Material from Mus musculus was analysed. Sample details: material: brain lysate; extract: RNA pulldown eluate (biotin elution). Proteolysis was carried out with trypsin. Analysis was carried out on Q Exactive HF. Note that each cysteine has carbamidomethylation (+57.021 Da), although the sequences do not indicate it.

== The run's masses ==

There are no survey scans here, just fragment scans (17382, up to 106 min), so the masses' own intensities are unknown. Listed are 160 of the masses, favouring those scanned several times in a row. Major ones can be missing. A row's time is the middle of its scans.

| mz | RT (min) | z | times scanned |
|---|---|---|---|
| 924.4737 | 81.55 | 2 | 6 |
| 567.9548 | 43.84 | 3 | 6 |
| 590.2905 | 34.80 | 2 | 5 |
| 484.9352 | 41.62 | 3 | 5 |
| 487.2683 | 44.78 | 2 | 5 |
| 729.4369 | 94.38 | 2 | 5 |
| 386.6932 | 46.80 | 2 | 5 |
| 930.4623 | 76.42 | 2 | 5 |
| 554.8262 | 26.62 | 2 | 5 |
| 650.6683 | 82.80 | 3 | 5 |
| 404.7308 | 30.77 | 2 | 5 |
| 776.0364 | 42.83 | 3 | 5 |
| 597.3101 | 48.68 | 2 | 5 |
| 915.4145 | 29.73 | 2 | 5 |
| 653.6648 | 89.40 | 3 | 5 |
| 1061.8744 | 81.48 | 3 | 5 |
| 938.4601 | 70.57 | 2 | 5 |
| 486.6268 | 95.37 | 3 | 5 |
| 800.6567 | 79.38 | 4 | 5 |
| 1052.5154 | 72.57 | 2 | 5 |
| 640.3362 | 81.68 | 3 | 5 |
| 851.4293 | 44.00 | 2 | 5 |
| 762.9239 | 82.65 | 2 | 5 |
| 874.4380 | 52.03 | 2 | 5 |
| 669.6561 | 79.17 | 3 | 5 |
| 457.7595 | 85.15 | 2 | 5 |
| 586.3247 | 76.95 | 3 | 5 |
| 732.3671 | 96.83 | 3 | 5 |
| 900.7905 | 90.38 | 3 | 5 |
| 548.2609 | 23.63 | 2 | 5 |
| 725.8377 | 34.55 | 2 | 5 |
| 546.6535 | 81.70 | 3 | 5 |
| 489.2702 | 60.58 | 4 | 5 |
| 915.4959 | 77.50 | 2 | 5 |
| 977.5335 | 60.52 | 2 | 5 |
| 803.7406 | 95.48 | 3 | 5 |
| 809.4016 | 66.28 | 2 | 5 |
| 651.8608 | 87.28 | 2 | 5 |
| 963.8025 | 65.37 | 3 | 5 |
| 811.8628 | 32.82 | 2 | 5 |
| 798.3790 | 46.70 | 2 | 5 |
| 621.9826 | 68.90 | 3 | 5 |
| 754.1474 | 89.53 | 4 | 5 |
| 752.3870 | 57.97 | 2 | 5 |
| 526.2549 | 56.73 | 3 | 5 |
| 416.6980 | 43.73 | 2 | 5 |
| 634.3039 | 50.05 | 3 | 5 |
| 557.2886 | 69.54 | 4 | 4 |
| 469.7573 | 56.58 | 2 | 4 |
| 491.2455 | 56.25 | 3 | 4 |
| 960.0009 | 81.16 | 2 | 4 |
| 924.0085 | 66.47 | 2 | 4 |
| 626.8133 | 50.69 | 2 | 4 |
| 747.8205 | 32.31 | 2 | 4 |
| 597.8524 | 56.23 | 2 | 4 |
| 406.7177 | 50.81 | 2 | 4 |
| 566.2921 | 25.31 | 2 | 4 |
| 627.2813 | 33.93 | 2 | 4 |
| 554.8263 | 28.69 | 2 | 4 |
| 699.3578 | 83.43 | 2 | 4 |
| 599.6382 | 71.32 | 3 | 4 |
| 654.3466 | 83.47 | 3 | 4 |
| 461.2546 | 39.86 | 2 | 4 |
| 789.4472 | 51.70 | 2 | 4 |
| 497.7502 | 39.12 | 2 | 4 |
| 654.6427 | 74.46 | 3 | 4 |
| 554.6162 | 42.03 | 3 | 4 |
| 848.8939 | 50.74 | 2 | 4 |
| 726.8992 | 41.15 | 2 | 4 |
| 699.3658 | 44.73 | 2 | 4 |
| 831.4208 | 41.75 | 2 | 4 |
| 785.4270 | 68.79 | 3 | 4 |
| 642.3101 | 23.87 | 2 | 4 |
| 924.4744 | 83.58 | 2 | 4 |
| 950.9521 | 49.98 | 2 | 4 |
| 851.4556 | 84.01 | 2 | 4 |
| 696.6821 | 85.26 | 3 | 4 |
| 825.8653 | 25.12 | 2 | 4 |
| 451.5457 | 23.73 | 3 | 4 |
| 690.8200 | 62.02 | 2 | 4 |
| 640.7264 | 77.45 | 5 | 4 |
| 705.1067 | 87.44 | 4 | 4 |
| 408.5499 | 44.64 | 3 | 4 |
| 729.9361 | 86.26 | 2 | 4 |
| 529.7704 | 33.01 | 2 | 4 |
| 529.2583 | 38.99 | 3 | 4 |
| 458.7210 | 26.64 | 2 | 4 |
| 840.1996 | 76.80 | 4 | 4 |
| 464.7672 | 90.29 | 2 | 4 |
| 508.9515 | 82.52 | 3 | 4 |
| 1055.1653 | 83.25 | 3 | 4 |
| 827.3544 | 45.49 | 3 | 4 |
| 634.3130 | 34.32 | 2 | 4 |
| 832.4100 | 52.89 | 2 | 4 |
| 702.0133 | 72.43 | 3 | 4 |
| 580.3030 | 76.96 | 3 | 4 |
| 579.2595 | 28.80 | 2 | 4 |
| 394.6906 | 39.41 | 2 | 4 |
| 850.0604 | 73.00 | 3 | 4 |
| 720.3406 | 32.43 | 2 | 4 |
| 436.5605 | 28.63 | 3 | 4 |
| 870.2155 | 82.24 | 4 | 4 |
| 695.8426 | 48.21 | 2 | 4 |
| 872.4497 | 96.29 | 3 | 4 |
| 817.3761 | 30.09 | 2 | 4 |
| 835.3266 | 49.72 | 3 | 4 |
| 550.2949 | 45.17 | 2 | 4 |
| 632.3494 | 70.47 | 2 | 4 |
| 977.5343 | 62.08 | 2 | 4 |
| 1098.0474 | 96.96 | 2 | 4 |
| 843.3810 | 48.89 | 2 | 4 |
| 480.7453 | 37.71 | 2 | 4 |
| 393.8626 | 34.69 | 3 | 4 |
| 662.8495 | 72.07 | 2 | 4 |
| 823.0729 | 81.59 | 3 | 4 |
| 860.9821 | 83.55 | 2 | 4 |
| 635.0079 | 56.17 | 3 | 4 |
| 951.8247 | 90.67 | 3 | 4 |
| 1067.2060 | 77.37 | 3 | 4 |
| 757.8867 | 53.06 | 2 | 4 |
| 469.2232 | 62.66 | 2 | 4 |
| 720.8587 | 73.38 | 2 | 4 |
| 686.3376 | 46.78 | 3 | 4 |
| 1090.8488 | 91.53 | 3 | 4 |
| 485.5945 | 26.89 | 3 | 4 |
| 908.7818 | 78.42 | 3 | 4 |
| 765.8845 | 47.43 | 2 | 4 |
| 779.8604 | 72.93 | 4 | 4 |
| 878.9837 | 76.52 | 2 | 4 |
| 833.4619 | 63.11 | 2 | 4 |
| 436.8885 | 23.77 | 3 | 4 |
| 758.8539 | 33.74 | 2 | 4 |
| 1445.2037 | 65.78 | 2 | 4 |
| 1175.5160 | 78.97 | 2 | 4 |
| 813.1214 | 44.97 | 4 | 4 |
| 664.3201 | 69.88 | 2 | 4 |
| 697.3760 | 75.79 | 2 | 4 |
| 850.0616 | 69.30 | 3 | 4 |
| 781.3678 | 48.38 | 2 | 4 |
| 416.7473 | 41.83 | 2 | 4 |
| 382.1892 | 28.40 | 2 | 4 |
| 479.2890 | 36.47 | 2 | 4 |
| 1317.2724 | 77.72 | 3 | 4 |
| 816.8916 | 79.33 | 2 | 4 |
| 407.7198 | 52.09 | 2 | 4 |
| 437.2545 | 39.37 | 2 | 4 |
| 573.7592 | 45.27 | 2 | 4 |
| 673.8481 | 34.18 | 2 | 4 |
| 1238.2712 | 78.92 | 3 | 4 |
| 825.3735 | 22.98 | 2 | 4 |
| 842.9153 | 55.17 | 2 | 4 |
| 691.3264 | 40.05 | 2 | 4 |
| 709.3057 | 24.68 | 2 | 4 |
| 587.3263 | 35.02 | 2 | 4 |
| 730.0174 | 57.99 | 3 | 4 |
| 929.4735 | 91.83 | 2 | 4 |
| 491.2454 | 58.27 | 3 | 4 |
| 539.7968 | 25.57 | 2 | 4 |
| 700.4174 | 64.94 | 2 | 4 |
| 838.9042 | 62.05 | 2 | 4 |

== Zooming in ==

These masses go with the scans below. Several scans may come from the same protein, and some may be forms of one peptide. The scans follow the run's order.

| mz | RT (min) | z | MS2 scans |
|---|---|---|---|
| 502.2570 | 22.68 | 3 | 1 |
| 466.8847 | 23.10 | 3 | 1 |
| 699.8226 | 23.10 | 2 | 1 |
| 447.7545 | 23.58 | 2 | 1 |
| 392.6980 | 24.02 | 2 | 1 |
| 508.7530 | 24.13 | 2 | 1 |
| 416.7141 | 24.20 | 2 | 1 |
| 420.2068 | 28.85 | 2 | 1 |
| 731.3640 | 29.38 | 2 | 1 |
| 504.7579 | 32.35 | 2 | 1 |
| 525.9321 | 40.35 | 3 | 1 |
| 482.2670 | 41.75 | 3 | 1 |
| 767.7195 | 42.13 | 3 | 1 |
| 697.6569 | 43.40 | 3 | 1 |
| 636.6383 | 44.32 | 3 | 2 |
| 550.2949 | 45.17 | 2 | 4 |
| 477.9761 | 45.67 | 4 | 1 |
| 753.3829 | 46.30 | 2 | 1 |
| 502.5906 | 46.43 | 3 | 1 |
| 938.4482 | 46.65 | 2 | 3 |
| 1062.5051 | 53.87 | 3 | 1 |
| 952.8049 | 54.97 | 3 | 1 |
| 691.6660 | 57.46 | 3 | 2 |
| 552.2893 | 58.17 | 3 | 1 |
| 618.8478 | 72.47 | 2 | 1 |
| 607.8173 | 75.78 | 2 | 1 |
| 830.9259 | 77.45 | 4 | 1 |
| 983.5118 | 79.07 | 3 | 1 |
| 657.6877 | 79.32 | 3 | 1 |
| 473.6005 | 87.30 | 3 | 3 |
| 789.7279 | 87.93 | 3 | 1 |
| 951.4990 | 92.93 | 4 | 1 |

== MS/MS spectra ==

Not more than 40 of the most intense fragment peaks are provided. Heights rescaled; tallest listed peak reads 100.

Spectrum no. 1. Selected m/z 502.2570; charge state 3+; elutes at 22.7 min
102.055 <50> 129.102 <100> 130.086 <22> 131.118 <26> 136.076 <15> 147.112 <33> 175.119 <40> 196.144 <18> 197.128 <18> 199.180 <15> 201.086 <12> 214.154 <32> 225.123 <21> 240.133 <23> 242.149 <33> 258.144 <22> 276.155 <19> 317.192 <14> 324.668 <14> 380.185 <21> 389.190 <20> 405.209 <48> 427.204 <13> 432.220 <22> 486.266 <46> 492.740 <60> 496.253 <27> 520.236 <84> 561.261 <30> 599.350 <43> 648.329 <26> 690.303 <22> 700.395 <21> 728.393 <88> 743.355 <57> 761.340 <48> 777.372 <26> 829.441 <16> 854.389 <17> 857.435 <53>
Rank 1: LRSELEEKDTER (99%)
From: Cytospin-A (Specc1l, Q2KN98)
Matched peaks:
102.06 → Imm-E
175.12 → y1
240.13 → int EK-H2O
258.14 → int EK
324.67 → y5 2+
380.19 → y6-H2O 2+
389.19 → y6 2+
405.21 → y3
486.27 → b4
496.25 → parent-H2O 3+
520.24 → y4
599.35 → b5
648.33 → y5
700.40 → a6
728.39 → b6
777.37 → y6
829.44 → a7
857.44 → b7
Probable co-eluting peptide: QLAEEDAAR (2+, m/z 501.74): b2 242.15, y3 317.19, y4 432.22, y5 561.26, y6 690.30, y7 761.34

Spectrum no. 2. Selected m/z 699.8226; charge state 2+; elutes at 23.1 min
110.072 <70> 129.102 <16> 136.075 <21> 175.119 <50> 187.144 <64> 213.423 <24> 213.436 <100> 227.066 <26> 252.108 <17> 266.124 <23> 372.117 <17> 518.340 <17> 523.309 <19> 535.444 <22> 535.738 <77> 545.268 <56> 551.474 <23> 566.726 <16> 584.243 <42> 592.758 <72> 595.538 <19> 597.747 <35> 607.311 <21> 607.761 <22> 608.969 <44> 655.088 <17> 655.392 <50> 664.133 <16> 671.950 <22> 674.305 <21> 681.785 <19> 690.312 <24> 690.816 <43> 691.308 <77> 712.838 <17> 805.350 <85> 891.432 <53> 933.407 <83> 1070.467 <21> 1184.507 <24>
Rank 1: TINHQMESPGER (99%)
From: LIM and calponin homology domains-containing protein 1 (Limch1, Q3UH68)
Matched peaks:
110.07 → Imm-H
175.12 → y1
187.14 → a2
252.11 → int NH
266.12 → int HQ
535.74 → y9 2+
545.27 → y5
584.24 → y10-NH3 2+
592.76 → y10 2+
674.31 → y6
690.82 → parent-H2O 2+
691.31 → parent-NH3 2+
805.35 → y7
933.41 → y8
1070.47 → y9
1184.51 → y10

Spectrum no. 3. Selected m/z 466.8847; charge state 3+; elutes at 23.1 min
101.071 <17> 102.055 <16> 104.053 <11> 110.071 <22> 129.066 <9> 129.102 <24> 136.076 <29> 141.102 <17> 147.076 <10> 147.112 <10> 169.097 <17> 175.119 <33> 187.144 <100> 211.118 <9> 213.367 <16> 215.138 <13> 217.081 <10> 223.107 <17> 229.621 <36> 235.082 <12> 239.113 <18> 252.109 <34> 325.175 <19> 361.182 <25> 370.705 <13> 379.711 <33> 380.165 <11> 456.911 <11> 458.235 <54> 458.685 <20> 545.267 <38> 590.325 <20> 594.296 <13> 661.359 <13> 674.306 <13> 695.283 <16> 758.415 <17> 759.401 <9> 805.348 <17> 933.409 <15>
The same neutral mass as scan 2, at another charge and at about the same time. The peaks in common include scan 2's y1, y5, y6, y7 and y8.
Rank 1: TINHQMESPGER (99%)
From: LIM and calponin homology domains-containing protein 1 (Limch1, Q3UH68)
Matched peaks:
101.07 → Imm-Q
102.06 → Imm-E
104.05 → Imm-M
110.07 → Imm-H
175.12 → y1
187.14 → a2
215.14 → b2
217.08 → int ES
229.62 → y4 2+
252.11 → int NH
361.18 → y3
380.17 → int NHQ
458.24 → y4
545.27 → y5
594.30 → b5
674.31 → y6
805.35 → y7
933.41 → y8

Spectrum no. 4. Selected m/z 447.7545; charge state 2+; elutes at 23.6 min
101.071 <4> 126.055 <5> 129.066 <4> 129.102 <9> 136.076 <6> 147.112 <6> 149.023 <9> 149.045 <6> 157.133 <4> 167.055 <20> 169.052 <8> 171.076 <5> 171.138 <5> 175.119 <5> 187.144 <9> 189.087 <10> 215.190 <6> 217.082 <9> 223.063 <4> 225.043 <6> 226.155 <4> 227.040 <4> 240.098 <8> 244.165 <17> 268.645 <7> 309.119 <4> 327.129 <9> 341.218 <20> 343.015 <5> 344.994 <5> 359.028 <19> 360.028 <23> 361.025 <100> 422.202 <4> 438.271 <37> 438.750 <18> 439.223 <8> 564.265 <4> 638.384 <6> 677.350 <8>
Rank 1: QQSLPPPK (99%)
From: LIM and calponin homology domains-containing protein 1 (Limch1, Q3UH68)
Matched peaks:
101.07 → a1
129.10 → y1-H2O
147.11 → y1
226.16 → y2-H2O
240.10 → b2-NH3
244.17 → y2
327.13 → b3-NH3
341.22 → y3
438.27 → y4
438.75 → parent-H2O 2+
638.38 → y6

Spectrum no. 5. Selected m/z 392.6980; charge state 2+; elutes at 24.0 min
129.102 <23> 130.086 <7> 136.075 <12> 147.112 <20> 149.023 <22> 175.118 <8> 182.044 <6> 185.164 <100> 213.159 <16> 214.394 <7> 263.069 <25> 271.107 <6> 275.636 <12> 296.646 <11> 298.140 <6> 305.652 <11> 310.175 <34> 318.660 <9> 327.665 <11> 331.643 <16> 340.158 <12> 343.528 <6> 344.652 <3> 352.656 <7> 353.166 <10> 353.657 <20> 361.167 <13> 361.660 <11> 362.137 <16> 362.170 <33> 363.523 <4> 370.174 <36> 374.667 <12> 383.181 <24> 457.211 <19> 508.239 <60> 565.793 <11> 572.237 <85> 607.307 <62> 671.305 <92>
Rank 1: not identified

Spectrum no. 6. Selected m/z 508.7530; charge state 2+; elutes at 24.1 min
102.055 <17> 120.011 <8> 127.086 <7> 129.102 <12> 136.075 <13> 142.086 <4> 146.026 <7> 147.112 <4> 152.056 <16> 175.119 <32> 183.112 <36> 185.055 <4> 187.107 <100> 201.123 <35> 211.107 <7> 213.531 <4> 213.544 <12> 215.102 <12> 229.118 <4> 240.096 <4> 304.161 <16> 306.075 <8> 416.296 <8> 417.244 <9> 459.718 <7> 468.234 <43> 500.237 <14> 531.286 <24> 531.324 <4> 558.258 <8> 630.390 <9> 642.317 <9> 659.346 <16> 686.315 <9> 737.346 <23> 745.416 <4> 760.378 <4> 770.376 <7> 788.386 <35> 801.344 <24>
Rank 1: EVEQNLER (99%)
From: Microtubule-actin cross-linking factor 1, isoforms 1/2/3/4 (Macf1, Q9QXZ0)
Matched peaks:
102.06 → a1
175.12 → y1
201.12 → a2
211.11 → b2-H2O
229.12 → b2
304.16 → y2
417.24 → y3
500.24 → parent-NH3 2+
531.29 → y4
642.32 → y5-NH3
659.35 → y5
770.38 → y6-H2O
788.39 → y6

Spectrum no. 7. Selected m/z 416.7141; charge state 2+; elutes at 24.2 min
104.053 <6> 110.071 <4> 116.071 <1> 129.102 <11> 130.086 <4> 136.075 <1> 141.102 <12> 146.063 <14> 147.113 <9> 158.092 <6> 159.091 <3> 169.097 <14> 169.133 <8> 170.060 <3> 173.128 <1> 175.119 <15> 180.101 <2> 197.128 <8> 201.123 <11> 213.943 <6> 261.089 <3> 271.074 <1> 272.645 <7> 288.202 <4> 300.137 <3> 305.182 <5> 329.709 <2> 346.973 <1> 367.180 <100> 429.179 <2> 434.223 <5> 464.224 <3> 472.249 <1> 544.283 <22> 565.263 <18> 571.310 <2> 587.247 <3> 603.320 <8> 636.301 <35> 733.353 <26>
Rank 1: VPAMESAK (99%)
From: Cytospin-A (Specc1l, Q2KN98)
Matched peaks:
104.05 → Imm-M
129.10 → y1-H2O
130.09 → y1-NH3
141.10 → int PA-CO
147.11 → y1
169.10 → int PA
169.13 → a2
197.13 → b2
201.12 → y2-NH3
261.09 → int ME
300.14 → int PAM
305.18 → y3
367.18 → y7 2+
429.18 → int PAME
434.22 → y4
565.26 → y5
587.25 → int PAMESA
636.30 → y6
733.35 → y7

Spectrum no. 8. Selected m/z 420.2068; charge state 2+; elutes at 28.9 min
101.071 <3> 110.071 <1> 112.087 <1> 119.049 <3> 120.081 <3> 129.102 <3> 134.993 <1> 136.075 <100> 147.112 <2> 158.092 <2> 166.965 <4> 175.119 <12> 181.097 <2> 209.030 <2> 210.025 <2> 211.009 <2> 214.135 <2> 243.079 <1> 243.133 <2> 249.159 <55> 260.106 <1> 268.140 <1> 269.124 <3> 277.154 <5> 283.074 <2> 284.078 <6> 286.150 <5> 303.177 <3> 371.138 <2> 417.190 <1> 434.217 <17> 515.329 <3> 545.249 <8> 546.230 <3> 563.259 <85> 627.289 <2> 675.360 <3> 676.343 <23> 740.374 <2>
Rank 1: no confident match

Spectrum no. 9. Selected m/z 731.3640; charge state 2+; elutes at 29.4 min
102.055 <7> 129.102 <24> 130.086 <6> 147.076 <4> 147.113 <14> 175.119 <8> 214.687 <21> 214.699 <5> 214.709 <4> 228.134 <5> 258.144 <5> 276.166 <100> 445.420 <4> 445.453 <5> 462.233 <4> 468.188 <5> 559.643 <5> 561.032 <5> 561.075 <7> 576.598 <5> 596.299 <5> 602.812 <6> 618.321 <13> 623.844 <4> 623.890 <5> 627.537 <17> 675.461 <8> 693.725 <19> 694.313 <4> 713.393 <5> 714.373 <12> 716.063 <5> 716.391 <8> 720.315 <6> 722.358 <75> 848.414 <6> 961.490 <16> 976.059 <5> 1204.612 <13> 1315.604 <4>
Rank 1: EQDKLKEEWEK (99%)
From: LIM and calponin homology domains-containing protein 1 (Limch1, Q3UH68)
Matched peaks:
102.06 → a1
129.10 → y1-H2O
130.09 → y1-NH3
147.11 → y1
258.14 → y2-H2O
462.23 → y3
596.30 → b5-H2O
602.81 → y9 2+
720.32 → y5
722.36 → parent-H2O 2+
848.41 → y6
961.49 → y7
1204.61 → y9
1315.60 → b10

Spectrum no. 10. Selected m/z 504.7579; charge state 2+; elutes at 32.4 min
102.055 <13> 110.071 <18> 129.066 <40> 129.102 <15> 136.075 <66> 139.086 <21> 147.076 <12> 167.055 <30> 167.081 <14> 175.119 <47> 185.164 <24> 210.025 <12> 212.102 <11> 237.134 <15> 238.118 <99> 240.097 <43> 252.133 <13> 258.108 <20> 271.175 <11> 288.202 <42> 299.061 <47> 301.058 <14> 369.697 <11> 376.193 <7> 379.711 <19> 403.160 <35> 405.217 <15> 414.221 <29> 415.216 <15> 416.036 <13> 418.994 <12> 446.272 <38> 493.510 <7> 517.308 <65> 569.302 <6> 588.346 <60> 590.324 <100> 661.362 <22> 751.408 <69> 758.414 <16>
Rank 1: EQYAASLAR (98%)
From: Microtubule-actin cross-linking factor 1, isoforms 1/2/3/4 (Macf1, Q9QXZ0)
Matched peaks:
102.06 → a1
136.08 → Imm-Y
175.12 → y1
240.10 → b2-H2O
258.11 → b2
403.16 → b3-H2O
446.27 → y4
517.31 → y5
588.35 → y6
751.41 → y7

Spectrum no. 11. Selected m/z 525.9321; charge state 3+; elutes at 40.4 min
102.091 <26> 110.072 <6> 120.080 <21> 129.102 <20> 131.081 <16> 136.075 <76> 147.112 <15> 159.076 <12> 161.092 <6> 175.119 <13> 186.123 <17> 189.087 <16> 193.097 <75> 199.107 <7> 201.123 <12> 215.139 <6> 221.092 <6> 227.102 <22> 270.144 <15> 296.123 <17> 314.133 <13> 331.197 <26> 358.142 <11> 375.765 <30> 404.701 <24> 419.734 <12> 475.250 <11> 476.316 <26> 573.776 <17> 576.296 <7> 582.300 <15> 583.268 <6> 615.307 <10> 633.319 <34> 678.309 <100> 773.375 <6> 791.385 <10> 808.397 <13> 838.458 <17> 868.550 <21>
Rank 1: TSVPESIASAGTGSPSK (90%)
From: LIM and calponin homology domains-containing protein 1 (Limch1, Q3UH68)
Matched peaks:
129.10 → y1-H2O
147.11 → y1
161.09 → a2
189.09 → b2
270.14 → b3-H2O
331.20 → y3
475.25 → y5
576.30 → y6
583.27 → b6-H2O
615.31 → y7-H2O
633.32 → y7
773.38 → y9-H2O
791.39 → y9

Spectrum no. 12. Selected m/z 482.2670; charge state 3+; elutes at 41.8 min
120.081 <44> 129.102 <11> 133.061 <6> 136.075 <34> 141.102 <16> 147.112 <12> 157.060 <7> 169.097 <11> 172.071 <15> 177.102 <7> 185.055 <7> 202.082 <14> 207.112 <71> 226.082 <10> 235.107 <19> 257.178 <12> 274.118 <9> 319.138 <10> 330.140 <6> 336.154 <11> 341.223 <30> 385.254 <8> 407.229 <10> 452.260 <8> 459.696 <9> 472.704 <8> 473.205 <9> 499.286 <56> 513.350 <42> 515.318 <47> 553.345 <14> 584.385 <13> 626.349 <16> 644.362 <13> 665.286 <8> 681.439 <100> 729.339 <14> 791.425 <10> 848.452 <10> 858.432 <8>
Rank 1: SNQTAYVPAPLRK (99%)
From: LIM and calponin homology domains-containing protein 1 (Limch1, Q3UH68)
Matched peaks:
129.10 → y1-H2O
136.08 → Imm-Y
141.10 → int PA-CO
147.11 → y1
169.10 → int PA
185.06 → b2-NH3
202.08 → b2
207.11 → int AY-CO
235.11 → int AY
257.18 → y4 2+
330.14 → b3
336.15 → int TAY
341.22 → y6 2+
513.35 → y4
584.39 → y5
665.29 → b6
681.44 → y6
Probable co-eluting peptide: NGFEPASLK (2+, m/z 481.75): b2 172.07, b3 319.14, y5 515.32, y6 644.36, y7 791.43, y8 848.45

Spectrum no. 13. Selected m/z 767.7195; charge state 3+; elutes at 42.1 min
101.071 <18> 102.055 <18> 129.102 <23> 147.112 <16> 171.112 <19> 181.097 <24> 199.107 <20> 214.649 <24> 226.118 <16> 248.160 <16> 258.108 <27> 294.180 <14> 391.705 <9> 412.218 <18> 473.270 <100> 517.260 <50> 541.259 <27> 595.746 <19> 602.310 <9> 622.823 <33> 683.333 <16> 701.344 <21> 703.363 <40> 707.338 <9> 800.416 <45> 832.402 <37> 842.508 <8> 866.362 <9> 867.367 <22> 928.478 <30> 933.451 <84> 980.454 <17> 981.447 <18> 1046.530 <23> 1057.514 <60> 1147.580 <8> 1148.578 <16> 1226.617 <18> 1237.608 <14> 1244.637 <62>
Rank 1: KETSAPSVQEPTLTETEPQTK (99%)
From: Microtubule-associated protein 2 (Map2, P20357)
Matched peaks:
101.07 → Imm-Q
102.06 → Imm-E
129.10 → y1-H2O
147.11 → y1
171.11 → int PT-CO
181.10 → int PT-H2O
199.11 → int PT
226.12 → int PQ
248.16 → y2
258.11 → int QE
391.71 → b8-H2O 2+
412.22 → int PSVQ
473.27 → y4
517.26 → b5
541.26 → int PSVQE
602.31 → y5
622.82 → y11 2+
683.33 → b7-H2O
701.34 → b7
703.36 → y6
800.42 → b8
832.40 → y7
928.48 → b9
933.45 → y8
1046.53 → y9
1057.51 → b10
1147.58 → y10
1226.62 → y11-H2O
1237.61 → b12-H2O
1244.64 → y11

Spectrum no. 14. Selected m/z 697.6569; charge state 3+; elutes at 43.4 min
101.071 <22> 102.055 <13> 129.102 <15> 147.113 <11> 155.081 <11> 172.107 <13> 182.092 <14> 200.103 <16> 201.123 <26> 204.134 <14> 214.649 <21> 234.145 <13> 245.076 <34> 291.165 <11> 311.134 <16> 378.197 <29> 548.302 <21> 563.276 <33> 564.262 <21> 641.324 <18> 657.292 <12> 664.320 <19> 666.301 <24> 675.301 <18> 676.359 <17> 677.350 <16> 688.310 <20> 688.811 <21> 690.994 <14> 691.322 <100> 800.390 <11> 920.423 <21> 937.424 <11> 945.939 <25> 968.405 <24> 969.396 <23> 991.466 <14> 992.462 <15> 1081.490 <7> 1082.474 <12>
Rank 1: none found

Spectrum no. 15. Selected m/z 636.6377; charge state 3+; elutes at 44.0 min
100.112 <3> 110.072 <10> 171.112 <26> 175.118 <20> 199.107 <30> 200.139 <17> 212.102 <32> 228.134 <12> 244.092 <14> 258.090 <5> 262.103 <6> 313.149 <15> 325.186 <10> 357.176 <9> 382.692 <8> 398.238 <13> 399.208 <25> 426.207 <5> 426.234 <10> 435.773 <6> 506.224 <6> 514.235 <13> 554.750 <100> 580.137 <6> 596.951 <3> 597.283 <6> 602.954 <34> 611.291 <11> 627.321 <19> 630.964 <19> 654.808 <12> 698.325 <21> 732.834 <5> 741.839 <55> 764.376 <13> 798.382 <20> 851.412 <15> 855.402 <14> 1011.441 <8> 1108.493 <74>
Rank 1: TPNLSSSLPCSHLDSHR (99%)
From: Drebrin (Dbn1, Q9QXS6)
Matched peaks:
110.07 → Imm-H
171.11 → a2
175.12 → y1
199.11 → b2
200.14 → int NL-CO
212.10 → int PN
228.13 → int NL
244.09 → int SSS-H2O
258.09 → int PC
262.10 → int SSS
313.15 → b3
325.19 → int PNL
382.69 → y6 2+
398.24 → a4
399.21 → y3
426.21 → y7 2+
426.23 → b4
506.22 → y8 2+
514.24 → y4
554.75 → y9 2+
602.95 → y16 3+
611.29 → y10 2+
627.32 → y5
630.96 → parent-NH3 3+
654.81 → y11 2+
698.33 → y12 2+
732.83 → y13-H2O 2+
741.84 → y13 2+
764.38 → y6
798.38 → y14 2+
851.41 → y7
855.40 → y15 2+
1011.44 → y8
1108.49 → y9

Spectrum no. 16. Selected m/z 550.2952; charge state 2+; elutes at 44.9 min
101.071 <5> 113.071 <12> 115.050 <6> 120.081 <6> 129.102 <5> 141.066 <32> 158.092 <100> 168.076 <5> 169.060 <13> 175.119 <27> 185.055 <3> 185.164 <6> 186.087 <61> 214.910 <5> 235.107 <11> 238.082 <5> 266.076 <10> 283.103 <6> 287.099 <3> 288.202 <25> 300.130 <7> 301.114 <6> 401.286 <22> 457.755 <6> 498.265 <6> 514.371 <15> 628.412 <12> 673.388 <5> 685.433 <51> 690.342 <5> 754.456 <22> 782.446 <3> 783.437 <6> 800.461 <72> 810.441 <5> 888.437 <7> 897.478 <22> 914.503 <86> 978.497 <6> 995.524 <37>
Rank 1: no confident match

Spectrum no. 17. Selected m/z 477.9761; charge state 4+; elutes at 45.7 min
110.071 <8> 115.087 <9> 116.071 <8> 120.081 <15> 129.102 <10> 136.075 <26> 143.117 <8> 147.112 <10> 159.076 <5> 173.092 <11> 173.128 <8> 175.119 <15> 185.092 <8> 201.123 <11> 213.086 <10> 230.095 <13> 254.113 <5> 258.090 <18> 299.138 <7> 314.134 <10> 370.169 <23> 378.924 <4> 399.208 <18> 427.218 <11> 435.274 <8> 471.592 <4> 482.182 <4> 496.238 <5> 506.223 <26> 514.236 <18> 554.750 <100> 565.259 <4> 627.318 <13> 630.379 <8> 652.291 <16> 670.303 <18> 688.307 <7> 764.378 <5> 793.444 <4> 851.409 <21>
Relative to scan 15, this peptide measures about 0.98 Da heavier. The peaks in common include scan 15's y1, y3, y4, y5, y6, y7, y8 2+ and y9 2+. Moved by the same mass: scan 15's b3 to 314.13, b4 to 427.22.
Rank 1: TPN[+0.9840]LSSSLPCSHLDSHR (95%)
From: Drebrin (Dbn1, Q9QXS6)
Matched peaks:
110.07 → Imm-H
173.13 → int LS-CO
175.12 → y1
185.09 → int PN[+0.9840]-CO
201.12 → int LS
213.09 → int PN[+0.9840]
230.10 → int PC-CO
258.09 → int PC
314.13 → b3
370.17 → y9 3+
399.21 → y3
427.22 → b4
482.18 → int PCSH
496.24 → b5-H2O
506.22 → y8 2+
514.24 → y4
554.75 → y9 2+
627.32 → y5
670.30 → b7-H2O
688.31 → b7
764.38 → y6
851.41 → y7

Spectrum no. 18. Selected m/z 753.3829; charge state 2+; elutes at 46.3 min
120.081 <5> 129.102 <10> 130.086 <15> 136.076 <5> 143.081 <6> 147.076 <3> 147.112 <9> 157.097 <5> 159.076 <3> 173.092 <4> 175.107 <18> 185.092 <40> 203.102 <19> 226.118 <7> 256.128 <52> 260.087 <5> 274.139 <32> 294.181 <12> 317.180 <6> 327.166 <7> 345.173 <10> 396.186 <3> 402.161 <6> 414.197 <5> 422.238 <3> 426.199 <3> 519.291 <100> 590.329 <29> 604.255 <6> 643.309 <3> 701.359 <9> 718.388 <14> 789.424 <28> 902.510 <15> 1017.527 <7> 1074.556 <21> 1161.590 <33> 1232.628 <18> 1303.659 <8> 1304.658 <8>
Rank 1: TTAASGDLAQAPGAFK (99%)
From: Microtubule-associated protein 2 (Map2, P20357)
Matched peaks:
120.08 → Imm-F
129.10 → y1-H2O
130.09 → y1-NH3
143.08 → int AA
147.11 → y1
159.08 → int AS
173.09 → int TA
175.11 → a2
185.09 → b2-H2O
203.10 → b2
226.12 → int APG
256.13 → b3-H2O
260.09 → int SGD
274.14 → b3
294.18 → y2
317.18 → a4
327.17 → b4-H2O
345.17 → b4
414.20 → b5-H2O
422.24 → y4
519.29 → y5
590.33 → y6
604.26 → b7
701.36 → y7-NH3
718.39 → y7
789.42 → y8
902.51 → y9
1017.53 → y10
1074.56 → y11
1161.59 → y12
1232.63 → y13
1303.66 → y14
1304.66 → y14 13C

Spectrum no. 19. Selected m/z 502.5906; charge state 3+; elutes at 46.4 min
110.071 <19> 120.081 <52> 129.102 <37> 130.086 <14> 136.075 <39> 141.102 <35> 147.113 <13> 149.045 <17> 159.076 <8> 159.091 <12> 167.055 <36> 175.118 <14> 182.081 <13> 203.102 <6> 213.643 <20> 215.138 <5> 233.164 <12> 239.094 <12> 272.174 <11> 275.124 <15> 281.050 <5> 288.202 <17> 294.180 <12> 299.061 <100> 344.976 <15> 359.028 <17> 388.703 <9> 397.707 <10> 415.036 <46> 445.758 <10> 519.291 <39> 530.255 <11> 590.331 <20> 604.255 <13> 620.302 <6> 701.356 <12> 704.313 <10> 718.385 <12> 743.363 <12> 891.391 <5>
Same neutral mass as scan 18, at another charge and at about the same time. The peaks in common include that scan's b2, b7, y1, y2, y5, y6 and y7.
Rank 1: TTAASGDLAQAPGAFK (90%)
From: Microtubule-associated protein 2 (Map2, P20357)
Matched peaks:
120.08 → Imm-F
129.10 → y1-H2O
130.09 → y1-NH3
147.11 → y1
203.10 → b2
294.18 → y2
519.29 → y5
590.33 → y6
604.26 → b7
701.36 → y7-NH3
718.39 → y7

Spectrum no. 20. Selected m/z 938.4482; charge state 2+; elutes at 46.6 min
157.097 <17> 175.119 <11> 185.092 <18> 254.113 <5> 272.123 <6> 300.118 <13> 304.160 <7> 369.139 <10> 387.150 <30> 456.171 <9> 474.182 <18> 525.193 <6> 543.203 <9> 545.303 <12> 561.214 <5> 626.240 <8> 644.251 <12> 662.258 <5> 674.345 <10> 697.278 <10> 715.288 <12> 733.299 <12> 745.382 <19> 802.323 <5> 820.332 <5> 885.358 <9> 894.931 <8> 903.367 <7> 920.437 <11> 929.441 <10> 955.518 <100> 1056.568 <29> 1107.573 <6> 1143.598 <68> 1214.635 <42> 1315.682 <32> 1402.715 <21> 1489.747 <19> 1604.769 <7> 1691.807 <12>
Rank 1: SPSDSSTASTPIAEQIER (99%)
From: Drebrin (Dbn1, Q9QXS6)
Matched peaks:
157.10 → a2
175.12 → y1
185.09 → b2
254.11 → b3-H2O
272.12 → b3
300.12 → int PSD
304.16 → y2
369.14 → b4-H2O
387.15 → b4
456.17 → b5-H2O
474.18 → b5
543.20 → b6-H2O
545.30 → y4
561.21 → b6
644.25 → b7-H2O
662.26 → b7
674.35 → y5
715.29 → b8-H2O
733.30 → b8
745.38 → y6
802.32 → b9-H2O
820.33 → b9
894.93 → y17 2+
903.37 → b10-H2O
929.44 → parent-H2O 2+
955.52 → y8
1056.57 → y9
1143.60 → y10
1214.64 → y11
1315.68 → y12
1402.72 → y13
1489.75 → y14
1604.77 → y15
1691.81 → y16

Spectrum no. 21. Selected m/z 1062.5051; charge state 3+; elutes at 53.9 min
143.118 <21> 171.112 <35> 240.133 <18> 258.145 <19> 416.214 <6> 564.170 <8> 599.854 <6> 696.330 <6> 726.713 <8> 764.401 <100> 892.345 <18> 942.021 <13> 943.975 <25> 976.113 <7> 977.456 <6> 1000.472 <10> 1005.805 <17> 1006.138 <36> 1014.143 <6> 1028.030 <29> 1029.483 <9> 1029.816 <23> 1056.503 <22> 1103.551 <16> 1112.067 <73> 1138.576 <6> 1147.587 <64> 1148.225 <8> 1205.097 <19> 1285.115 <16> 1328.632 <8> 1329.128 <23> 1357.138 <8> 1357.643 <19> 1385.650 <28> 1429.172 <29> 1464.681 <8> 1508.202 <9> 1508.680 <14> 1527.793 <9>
Rank 1: VASASGGSCDAPAPAPFN[+0.9840]HRPGRPYCPFIK (90%)
From: Drebrin (Dbn1, Q9QXS6)
Matched peaks:
143.12 → a2
171.11 → b2
240.13 → b3-H2O
258.15 → b3
416.21 → b5
764.40 → y12 2+
892.35 → b10
943.98 → y15 2+
1005.81 → y28 3+
1006.14 → y28 3+ 13C
1028.03 → y17 2+
1029.48 → y29 3+
1029.82 → y29 3+ 13C
1056.50 → parent-H2O 3+
1103.55 → y19-NH3 2+
1112.07 → y19 2+
1147.59 → y20 2+
1205.10 → y21 2+
1285.12 → y22 2+
1328.63 → y23 2+
1329.13 → y23 2+ 13C
1357.14 → y24 2+
1357.64 → y24 2+ 13C
1385.65 → y25 2+
1429.17 → y26 2+
1464.68 → y27 2+
1508.20 → y28 2+
1527.79 → y12

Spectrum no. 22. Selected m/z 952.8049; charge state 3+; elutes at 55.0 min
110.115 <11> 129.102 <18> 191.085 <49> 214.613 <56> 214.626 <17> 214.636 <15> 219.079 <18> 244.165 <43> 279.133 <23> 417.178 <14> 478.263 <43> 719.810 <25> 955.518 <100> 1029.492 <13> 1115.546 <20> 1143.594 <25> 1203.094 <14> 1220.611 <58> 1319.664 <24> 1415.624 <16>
Rank 1: M[+15.9949]APTPIPTRSPSDSSTASTPIAEQIER (60%); or another sequence or form (40%)
From: Drebrin (Dbn1, Q9QXS6), if the peptide is right
Matched peaks:
191.09 → a2
219.08 → b2
417.18 → b4
478.26 → y8 2+
955.52 → y8
1115.55 → y21 2+
1143.59 → y10
1220.61 → y23 2+
1319.66 → y25 2+

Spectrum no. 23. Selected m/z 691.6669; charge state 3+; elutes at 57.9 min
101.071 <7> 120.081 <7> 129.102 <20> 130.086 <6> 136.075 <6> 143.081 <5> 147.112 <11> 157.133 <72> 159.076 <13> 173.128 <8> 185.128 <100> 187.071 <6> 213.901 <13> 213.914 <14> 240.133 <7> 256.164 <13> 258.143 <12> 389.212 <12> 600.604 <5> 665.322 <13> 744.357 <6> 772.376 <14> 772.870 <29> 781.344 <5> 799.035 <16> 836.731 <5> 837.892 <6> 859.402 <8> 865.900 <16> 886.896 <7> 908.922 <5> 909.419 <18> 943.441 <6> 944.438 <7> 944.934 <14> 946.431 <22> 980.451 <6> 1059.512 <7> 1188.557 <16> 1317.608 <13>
Rank 1: LAASGEGGLQ[+0.9840]ELSGHFENQK (99%)
From: Drebrin (Dbn1, Q9QXS6)
Matched peaks:
101.07 → Imm-Q
120.08 → Imm-F
129.10 → y1-H2O
130.09 → y1-NH3
143.08 → int AA
147.11 → y1
157.13 → a2
159.08 → int AS
185.13 → b2
187.07 → int GE
256.16 → b3
258.14 → y2-NH3
389.21 → y3
665.32 → y5
744.36 → y13 2+
772.87 → y14 2+
859.40 → y7
865.90 → y16 2+
909.42 → y17 2+
944.93 → y18 2+
946.43 → y8
980.45 → y19 2+
1059.51 → y9
1188.56 → y10
1317.61 → y11

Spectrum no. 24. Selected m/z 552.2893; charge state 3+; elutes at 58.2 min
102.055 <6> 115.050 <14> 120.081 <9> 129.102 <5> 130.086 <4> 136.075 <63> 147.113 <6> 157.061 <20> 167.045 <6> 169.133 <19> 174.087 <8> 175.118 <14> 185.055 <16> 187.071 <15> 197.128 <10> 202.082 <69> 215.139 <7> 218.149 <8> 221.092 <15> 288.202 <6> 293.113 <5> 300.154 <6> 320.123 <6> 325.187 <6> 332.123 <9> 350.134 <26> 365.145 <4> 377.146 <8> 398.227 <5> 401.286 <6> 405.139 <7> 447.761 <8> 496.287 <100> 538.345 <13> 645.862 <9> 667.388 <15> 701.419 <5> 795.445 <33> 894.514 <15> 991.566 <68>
Rank 1: SNYGELPVQEHLLR (99%)
From: Cytospin-A (Specc1l, Q2KN98)
Matched peaks:
102.06 → Imm-E
136.08 → Imm-Y
169.13 → int PV-CO
174.09 → a2
175.12 → y1
185.06 → b2-NH3
187.07 → int GE
197.13 → int PV
202.08 → b2
221.09 → int YG
288.20 → y2
300.15 → int GEL
325.19 → int PVQ
332.12 → int YGE-H2O
350.13 → int YGE
365.15 → b3
398.23 → y6 2+
401.29 → y3
405.14 → b4-NH3
447.76 → y7 2+
496.29 → y8 2+
538.35 → y4
645.86 → y11 2+
667.39 → y5
795.45 → y6
894.51 → y7
991.57 → y8

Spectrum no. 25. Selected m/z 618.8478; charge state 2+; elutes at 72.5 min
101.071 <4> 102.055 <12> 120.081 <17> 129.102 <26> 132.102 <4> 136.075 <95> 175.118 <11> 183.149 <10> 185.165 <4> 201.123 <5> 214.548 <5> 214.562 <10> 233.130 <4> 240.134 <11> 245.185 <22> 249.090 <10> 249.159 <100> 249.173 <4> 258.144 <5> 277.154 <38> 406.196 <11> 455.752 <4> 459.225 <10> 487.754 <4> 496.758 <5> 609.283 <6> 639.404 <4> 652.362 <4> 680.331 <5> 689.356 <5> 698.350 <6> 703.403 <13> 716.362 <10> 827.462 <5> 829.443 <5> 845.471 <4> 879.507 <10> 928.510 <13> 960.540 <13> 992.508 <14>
Rank 1: YLEKPITM[+15.9949]LL (99%)
From: Dihydrolipoyllysine-residue acetyltransferase component of pyruvate dehydrogenase complex, mitochondrial (Dlat, Q8BMF4)
Matched peaks:
102.06 → Imm-E
132.10 → y1
136.08 → Imm-Y
240.13 → int EK-H2O
245.19 → y2
249.09 → int TM[+15.9949]
249.16 → a2
258.14 → int EK
277.15 → b2
406.20 → b3
459.23 → int PITM[+15.9949]
487.75 → b8-H2O 2+
496.76 → b8 2+
639.40 → y6-CH4SO
703.40 → y6
827.46 → b7-H2O
845.47 → b7
928.51 → b8-CH4SO
960.54 → y8
992.51 → b8

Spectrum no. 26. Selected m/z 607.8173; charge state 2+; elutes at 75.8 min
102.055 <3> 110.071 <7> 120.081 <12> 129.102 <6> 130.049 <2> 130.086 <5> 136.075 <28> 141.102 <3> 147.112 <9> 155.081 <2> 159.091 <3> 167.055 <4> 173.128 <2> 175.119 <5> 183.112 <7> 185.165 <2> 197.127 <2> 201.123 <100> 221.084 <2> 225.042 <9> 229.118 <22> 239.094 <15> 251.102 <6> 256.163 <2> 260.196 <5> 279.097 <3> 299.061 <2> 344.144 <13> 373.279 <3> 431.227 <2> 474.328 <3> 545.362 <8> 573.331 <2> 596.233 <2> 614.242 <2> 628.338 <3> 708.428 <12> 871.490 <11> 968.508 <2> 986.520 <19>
Rank 1: DLDYYATLLK (99%)
From: AP-1 complex subunit beta-1 (Ap1b1, O35643)
Matched peaks:
129.10 → y1-H2O
130.09 → y1-NH3
136.08 → Imm-Y
147.11 → y1
201.12 → a2
229.12 → b2
251.10 → int DY-CO
260.20 → y2
279.10 → int DY
344.14 → b3
373.28 → y3
474.33 → y4
545.36 → y5
708.43 → y6
871.49 → y7
968.51 → y8-H2O
986.52 → y8

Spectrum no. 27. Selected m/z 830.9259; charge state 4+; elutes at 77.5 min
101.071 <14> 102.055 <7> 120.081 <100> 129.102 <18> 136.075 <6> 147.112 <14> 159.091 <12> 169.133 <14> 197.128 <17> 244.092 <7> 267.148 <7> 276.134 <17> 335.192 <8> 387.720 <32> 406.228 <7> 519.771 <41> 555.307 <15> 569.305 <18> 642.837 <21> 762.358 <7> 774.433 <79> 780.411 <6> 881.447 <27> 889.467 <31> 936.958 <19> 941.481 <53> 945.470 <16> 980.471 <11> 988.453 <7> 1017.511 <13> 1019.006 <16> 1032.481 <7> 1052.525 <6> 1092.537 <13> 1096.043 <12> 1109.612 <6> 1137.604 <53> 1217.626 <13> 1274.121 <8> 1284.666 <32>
Rank 1: VSEGPRPFAPVFFQSDDKVSLQDPSALATSK (99%)
From: Microtubule-associated protein 2 (Map2, P20357)
Matched peaks:
101.07 → Imm-Q
102.06 → Imm-E
120.08 → Imm-F
129.10 → y1-H2O
147.11 → y1
169.13 → int PV-CO
197.13 → int PV
244.09 → int QD
276.13 → int FQ
335.19 → y3
387.72 → y8 2+
406.23 → y4
519.77 → b10 2+
569.31 → b11 2+
642.84 → b12 2+
774.43 → y8
780.41 → b14 2+
889.47 → y9
936.96 → y18-NH3 2+
941.48 → b9
945.47 → y18 2+
1017.51 → y10
1019.01 → y19 2+
1052.53 → b19 2+
1092.54 → y20 2+
1096.04 → b20 2+
1109.61 → a11
1137.60 → b11
1217.63 → y12
1274.12 → b23 2+
1284.67 → b12

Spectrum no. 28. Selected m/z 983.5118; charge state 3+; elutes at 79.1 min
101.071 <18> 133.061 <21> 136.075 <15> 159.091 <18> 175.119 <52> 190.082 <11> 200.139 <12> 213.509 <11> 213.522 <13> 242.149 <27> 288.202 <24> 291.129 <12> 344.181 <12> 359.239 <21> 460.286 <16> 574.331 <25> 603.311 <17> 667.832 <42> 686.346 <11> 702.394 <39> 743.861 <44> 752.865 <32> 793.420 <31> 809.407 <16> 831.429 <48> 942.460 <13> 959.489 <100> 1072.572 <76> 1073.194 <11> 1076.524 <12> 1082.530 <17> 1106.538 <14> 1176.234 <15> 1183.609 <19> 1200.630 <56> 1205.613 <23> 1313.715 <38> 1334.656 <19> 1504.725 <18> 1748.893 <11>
Rank 1: ETIIAHQPTDVESTLLQLQEQNTAIR (99%)
From: Cytospin-A (Specc1l, Q2KN98)
Matched peaks:
101.07 → Imm-Q
175.12 → y1
242.15 → int LQ
288.20 → y2
344.18 → b3
359.24 → y3
460.29 → y4
574.33 → y5
603.31 → b11 2+
667.83 → b12 2+
702.39 → y6
752.87 → b14-H2O 2+
793.42 → b7
809.41 → b15-H2O 2+
831.43 → y7
942.46 → y8-NH3
959.49 → y8
1072.57 → y9
1106.54 → b10
1183.61 → y10-NH3
1200.63 → y10
1205.61 → b11
1313.72 → y11
1334.66 → b12
1504.73 → b14-H2O
1748.89 → b16

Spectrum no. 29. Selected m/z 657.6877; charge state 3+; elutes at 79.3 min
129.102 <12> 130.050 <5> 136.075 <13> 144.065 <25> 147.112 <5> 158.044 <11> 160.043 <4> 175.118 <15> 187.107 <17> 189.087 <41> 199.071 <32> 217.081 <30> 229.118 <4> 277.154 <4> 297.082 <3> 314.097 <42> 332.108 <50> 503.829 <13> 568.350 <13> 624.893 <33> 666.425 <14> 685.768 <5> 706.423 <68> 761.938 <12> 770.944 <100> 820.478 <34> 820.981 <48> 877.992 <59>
Rank 1: DTDVEYLEIARPPLALR (99%)
From: Leucine-rich glioma-inactivated protein 1 (Lgi1, Q9JIA1)
Matched peaks:
136.08 → Imm-Y
175.12 → y1
189.09 → a2
199.07 → b2-H2O
217.08 → b2
229.12 → int VE
277.15 → int YL
314.10 → b3-H2O
332.11 → b3
503.83 → y9 2+
568.35 → y10 2+
624.89 → y11 2+
666.43 → y6
706.42 → y12 2+
761.94 → y13-H2O 2+
770.94 → y13 2+
820.48 → y14 2+
820.98 → y14 2+ 13C
877.99 → y15 2+

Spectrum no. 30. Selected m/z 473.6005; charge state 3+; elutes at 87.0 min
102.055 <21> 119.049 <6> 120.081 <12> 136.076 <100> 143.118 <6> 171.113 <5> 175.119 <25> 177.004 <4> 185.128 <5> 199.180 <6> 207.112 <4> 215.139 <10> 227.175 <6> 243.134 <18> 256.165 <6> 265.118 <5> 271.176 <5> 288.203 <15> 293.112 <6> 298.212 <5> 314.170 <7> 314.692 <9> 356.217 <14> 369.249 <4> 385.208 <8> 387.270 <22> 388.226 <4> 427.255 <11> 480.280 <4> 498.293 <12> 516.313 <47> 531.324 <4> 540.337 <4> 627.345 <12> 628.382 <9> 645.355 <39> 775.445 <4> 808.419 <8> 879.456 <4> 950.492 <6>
Rank 1: LELLAAYEEVIR (99%)
From: Drebrin (Dbn1, Q9QXS6)
Matched peaks:
102.06 → Imm-E
136.08 → Imm-Y
175.12 → y1
185.13 → int LA
199.18 → int LL-CO
215.14 → a2
227.18 → int LL
243.13 → b2
256.17 → int LAA
265.12 → int YE-CO
271.18 → y2-NH3
288.20 → y2
293.11 → int YE
298.21 → int LLA
356.22 → b3
369.25 → int LLAA
387.27 → y3
427.26 → int ELLA
516.31 → y4
540.34 → b5
627.35 → y5-H2O
645.36 → y5
808.42 → y6
879.46 → y7
950.49 → y8

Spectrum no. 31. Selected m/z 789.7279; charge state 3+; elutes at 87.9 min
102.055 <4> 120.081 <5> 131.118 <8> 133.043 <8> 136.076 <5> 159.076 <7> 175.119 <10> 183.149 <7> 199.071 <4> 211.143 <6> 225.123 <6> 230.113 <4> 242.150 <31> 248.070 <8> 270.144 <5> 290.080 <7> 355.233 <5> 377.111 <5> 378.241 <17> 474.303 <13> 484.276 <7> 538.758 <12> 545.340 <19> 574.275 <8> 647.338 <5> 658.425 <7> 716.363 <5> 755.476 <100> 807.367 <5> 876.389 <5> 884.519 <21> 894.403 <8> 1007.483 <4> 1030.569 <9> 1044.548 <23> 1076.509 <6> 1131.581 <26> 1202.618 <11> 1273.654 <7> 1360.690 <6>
Rank 1: QLAALACGLFVESEGVDFERR (60%); or ELGEEGVLEEAEFYNIASLVR (15%); or another sequence or form (25%)
The evidence is split between these peptides.
From: Small subunit processome component 20 homolog (Utp20, Q5XG71), if the peptide is right
Matched peaks (top candidate):
102.06 → Imm-E
120.08 → Imm-F
133.04 → Imm-C(cam)
175.12 → y1
225.12 → b2-NH3
242.15 → b2
538.76 → y9-H2O 2+
1007.48 → y8
1076.51 → y9-H2O
1273.65 → b12
1360.69 → b13

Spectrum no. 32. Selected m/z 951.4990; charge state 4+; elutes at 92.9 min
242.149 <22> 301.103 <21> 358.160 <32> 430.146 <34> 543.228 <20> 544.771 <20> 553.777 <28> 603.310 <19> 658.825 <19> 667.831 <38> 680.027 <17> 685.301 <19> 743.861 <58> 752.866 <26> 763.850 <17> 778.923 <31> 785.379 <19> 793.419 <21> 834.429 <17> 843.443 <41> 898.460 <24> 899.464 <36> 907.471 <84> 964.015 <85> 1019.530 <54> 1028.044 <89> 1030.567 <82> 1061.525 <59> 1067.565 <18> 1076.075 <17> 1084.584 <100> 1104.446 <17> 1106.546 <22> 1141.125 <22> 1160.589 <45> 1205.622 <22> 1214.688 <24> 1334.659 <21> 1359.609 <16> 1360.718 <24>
Relative to scan 28, this peptide measures about 854.45 Da heavier. Recurring here: scan 28's b7, b10, b11, b11 2+, b12 and b12 2+.
Rank 1: ETIIAHQPTDVESTLLQLQEQNTAIREELNQLK (90%)
From: Cytospin-A (Specc1l, Q2KN98)
Matched peaks:
242.15 → int LQ
544.77 → b10-H2O 2+
553.78 → b10 2+
603.31 → b11 2+
658.83 → b12-H2O 2+
667.83 → b12 2+
752.87 → b14-H2O 2+
778.92 → y13 2+
793.42 → b7
843.44 → y14 2+
898.46 → y15-H2O 2+
907.47 → y15 2+
964.02 → y16 2+
1019.53 → y17-NH3 2+
1028.04 → y17 2+
1076.08 → y18-NH3 2+
1084.58 → y18 2+
1106.55 → b10
1141.13 → y19 2+
1205.62 → b11
1334.66 → b12

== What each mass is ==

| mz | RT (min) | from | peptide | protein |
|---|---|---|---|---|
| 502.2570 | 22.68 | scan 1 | LRSELEEKDTER | Specc1l |
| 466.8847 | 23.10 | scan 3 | TINHQMESPGER | Limch1 |
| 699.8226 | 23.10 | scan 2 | TINHQMESPGER | Limch1 |
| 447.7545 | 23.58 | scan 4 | QQSLPPPK | Limch1 |
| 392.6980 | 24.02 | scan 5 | no label | - |
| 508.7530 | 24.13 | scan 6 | EVEQNLER | Macf1 |
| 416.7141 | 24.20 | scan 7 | VPAMESAK | Specc1l |
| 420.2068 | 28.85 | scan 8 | no label | - |
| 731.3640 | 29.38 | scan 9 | EQDKLKEEWEK | Limch1 |
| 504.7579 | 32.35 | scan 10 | EQYAASLAR | Macf1 |
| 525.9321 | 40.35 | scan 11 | TSVPESIASAGTGSPSK | Limch1 |
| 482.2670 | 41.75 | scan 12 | SNQTAYVPAPLRK | Limch1 |
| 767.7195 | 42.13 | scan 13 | KETSAPSVQEPTLTETEPQTK | Map2 |
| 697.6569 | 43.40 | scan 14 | no label | - |
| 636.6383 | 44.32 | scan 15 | TPNLSSSLPCSHLDSHR | Dbn1 |
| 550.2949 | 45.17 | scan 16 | no label | - |
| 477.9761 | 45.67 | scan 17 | TPN[+0.9840]LSSSLPCSHLDSHR | Dbn1 |
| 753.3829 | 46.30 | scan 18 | TTAASGDLAQAPGAFK | Map2 |
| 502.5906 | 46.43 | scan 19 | TTAASGDLAQAPGAFK | Map2 |
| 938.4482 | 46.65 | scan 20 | SPSDSSTASTPIAEQIER | Dbn1 |
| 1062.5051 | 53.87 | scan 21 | VASASGGSCDAPAPAPFN[+0.9840]HRPGRPYCPFIK | Dbn1 |
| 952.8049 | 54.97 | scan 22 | M[+15.9949]APTPIPTRSPSDSSTASTPIAEQIER (uncertain) | Dbn1, if the peptide is right |
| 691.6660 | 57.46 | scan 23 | LAASGEGGLQ[+0.9840]ELSGHFENQK | Dbn1 |
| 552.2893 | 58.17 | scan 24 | SNYGELPVQEHLLR | Specc1l |
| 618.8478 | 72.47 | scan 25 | YLEKPITM[+15.9949]LL | Dlat |
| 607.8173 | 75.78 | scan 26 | DLDYYATLLK | Ap1b1 |
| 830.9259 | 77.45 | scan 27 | VSEGPRPFAPVFFQSDDKVSLQDPSALATSK | Map2 |
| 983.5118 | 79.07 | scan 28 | ETIIAHQPTDVESTLLQLQEQNTAIR | Specc1l |
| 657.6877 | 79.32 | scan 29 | DTDVEYLEIARPPLALR | Lgi1 |
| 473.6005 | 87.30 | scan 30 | LELLAAYEEVIR | Dbn1 |
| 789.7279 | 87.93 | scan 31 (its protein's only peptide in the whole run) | QLAALACGLFVESEGVDFERR (uncertain) | Utp20, if the peptide is right (rests on one peptide) |
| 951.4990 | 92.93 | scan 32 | ETIIAHQPTDVESTLLQLQEQNTAIREELNQLK | Specc1l |

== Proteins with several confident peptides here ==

- Scans 1, 7, 24, 28 and 32: 5 peptides of Cytospin-A (Specc1l, Q2KN98). These scans cover residues 230-262, 673-684, 907-920 and 933-940 of its 1118 residues.
- Scans 2, 3, 4, 9, 11 and 12: 5 peptides of LIM and calponin homology domains-containing protein 1 (Limch1, Q3UH68). These scans cover residues 274-286, 491-498, 510-526, 795-805 and 966-977 of its 1057 residues.
- Scans 6 and 10: 2 peptides of Microtubule-actin cross-linking factor 1, isoforms 1/2/3/4 (Macf1, Q9QXZ0). These scans cover residues 3823-3831 and 4092-4099 of its 7354 residues.
- Scans 13, 18, 19 and 27: 3 peptides of Microtubule-associated protein 2 (Map2, P20357). These scans cover residues 332-362, 419-439 and 1511-1526 of its 1828 residues.
- Scans 15, 17, 20, 21, 23 and 30: 5 peptides of Drebrin (Dbn1, Q9QXS6). These scans cover residues 11-22, 43-62, 300-329, 358-374 and 385-402 of its 706 residues. Scan 22 may belong here too.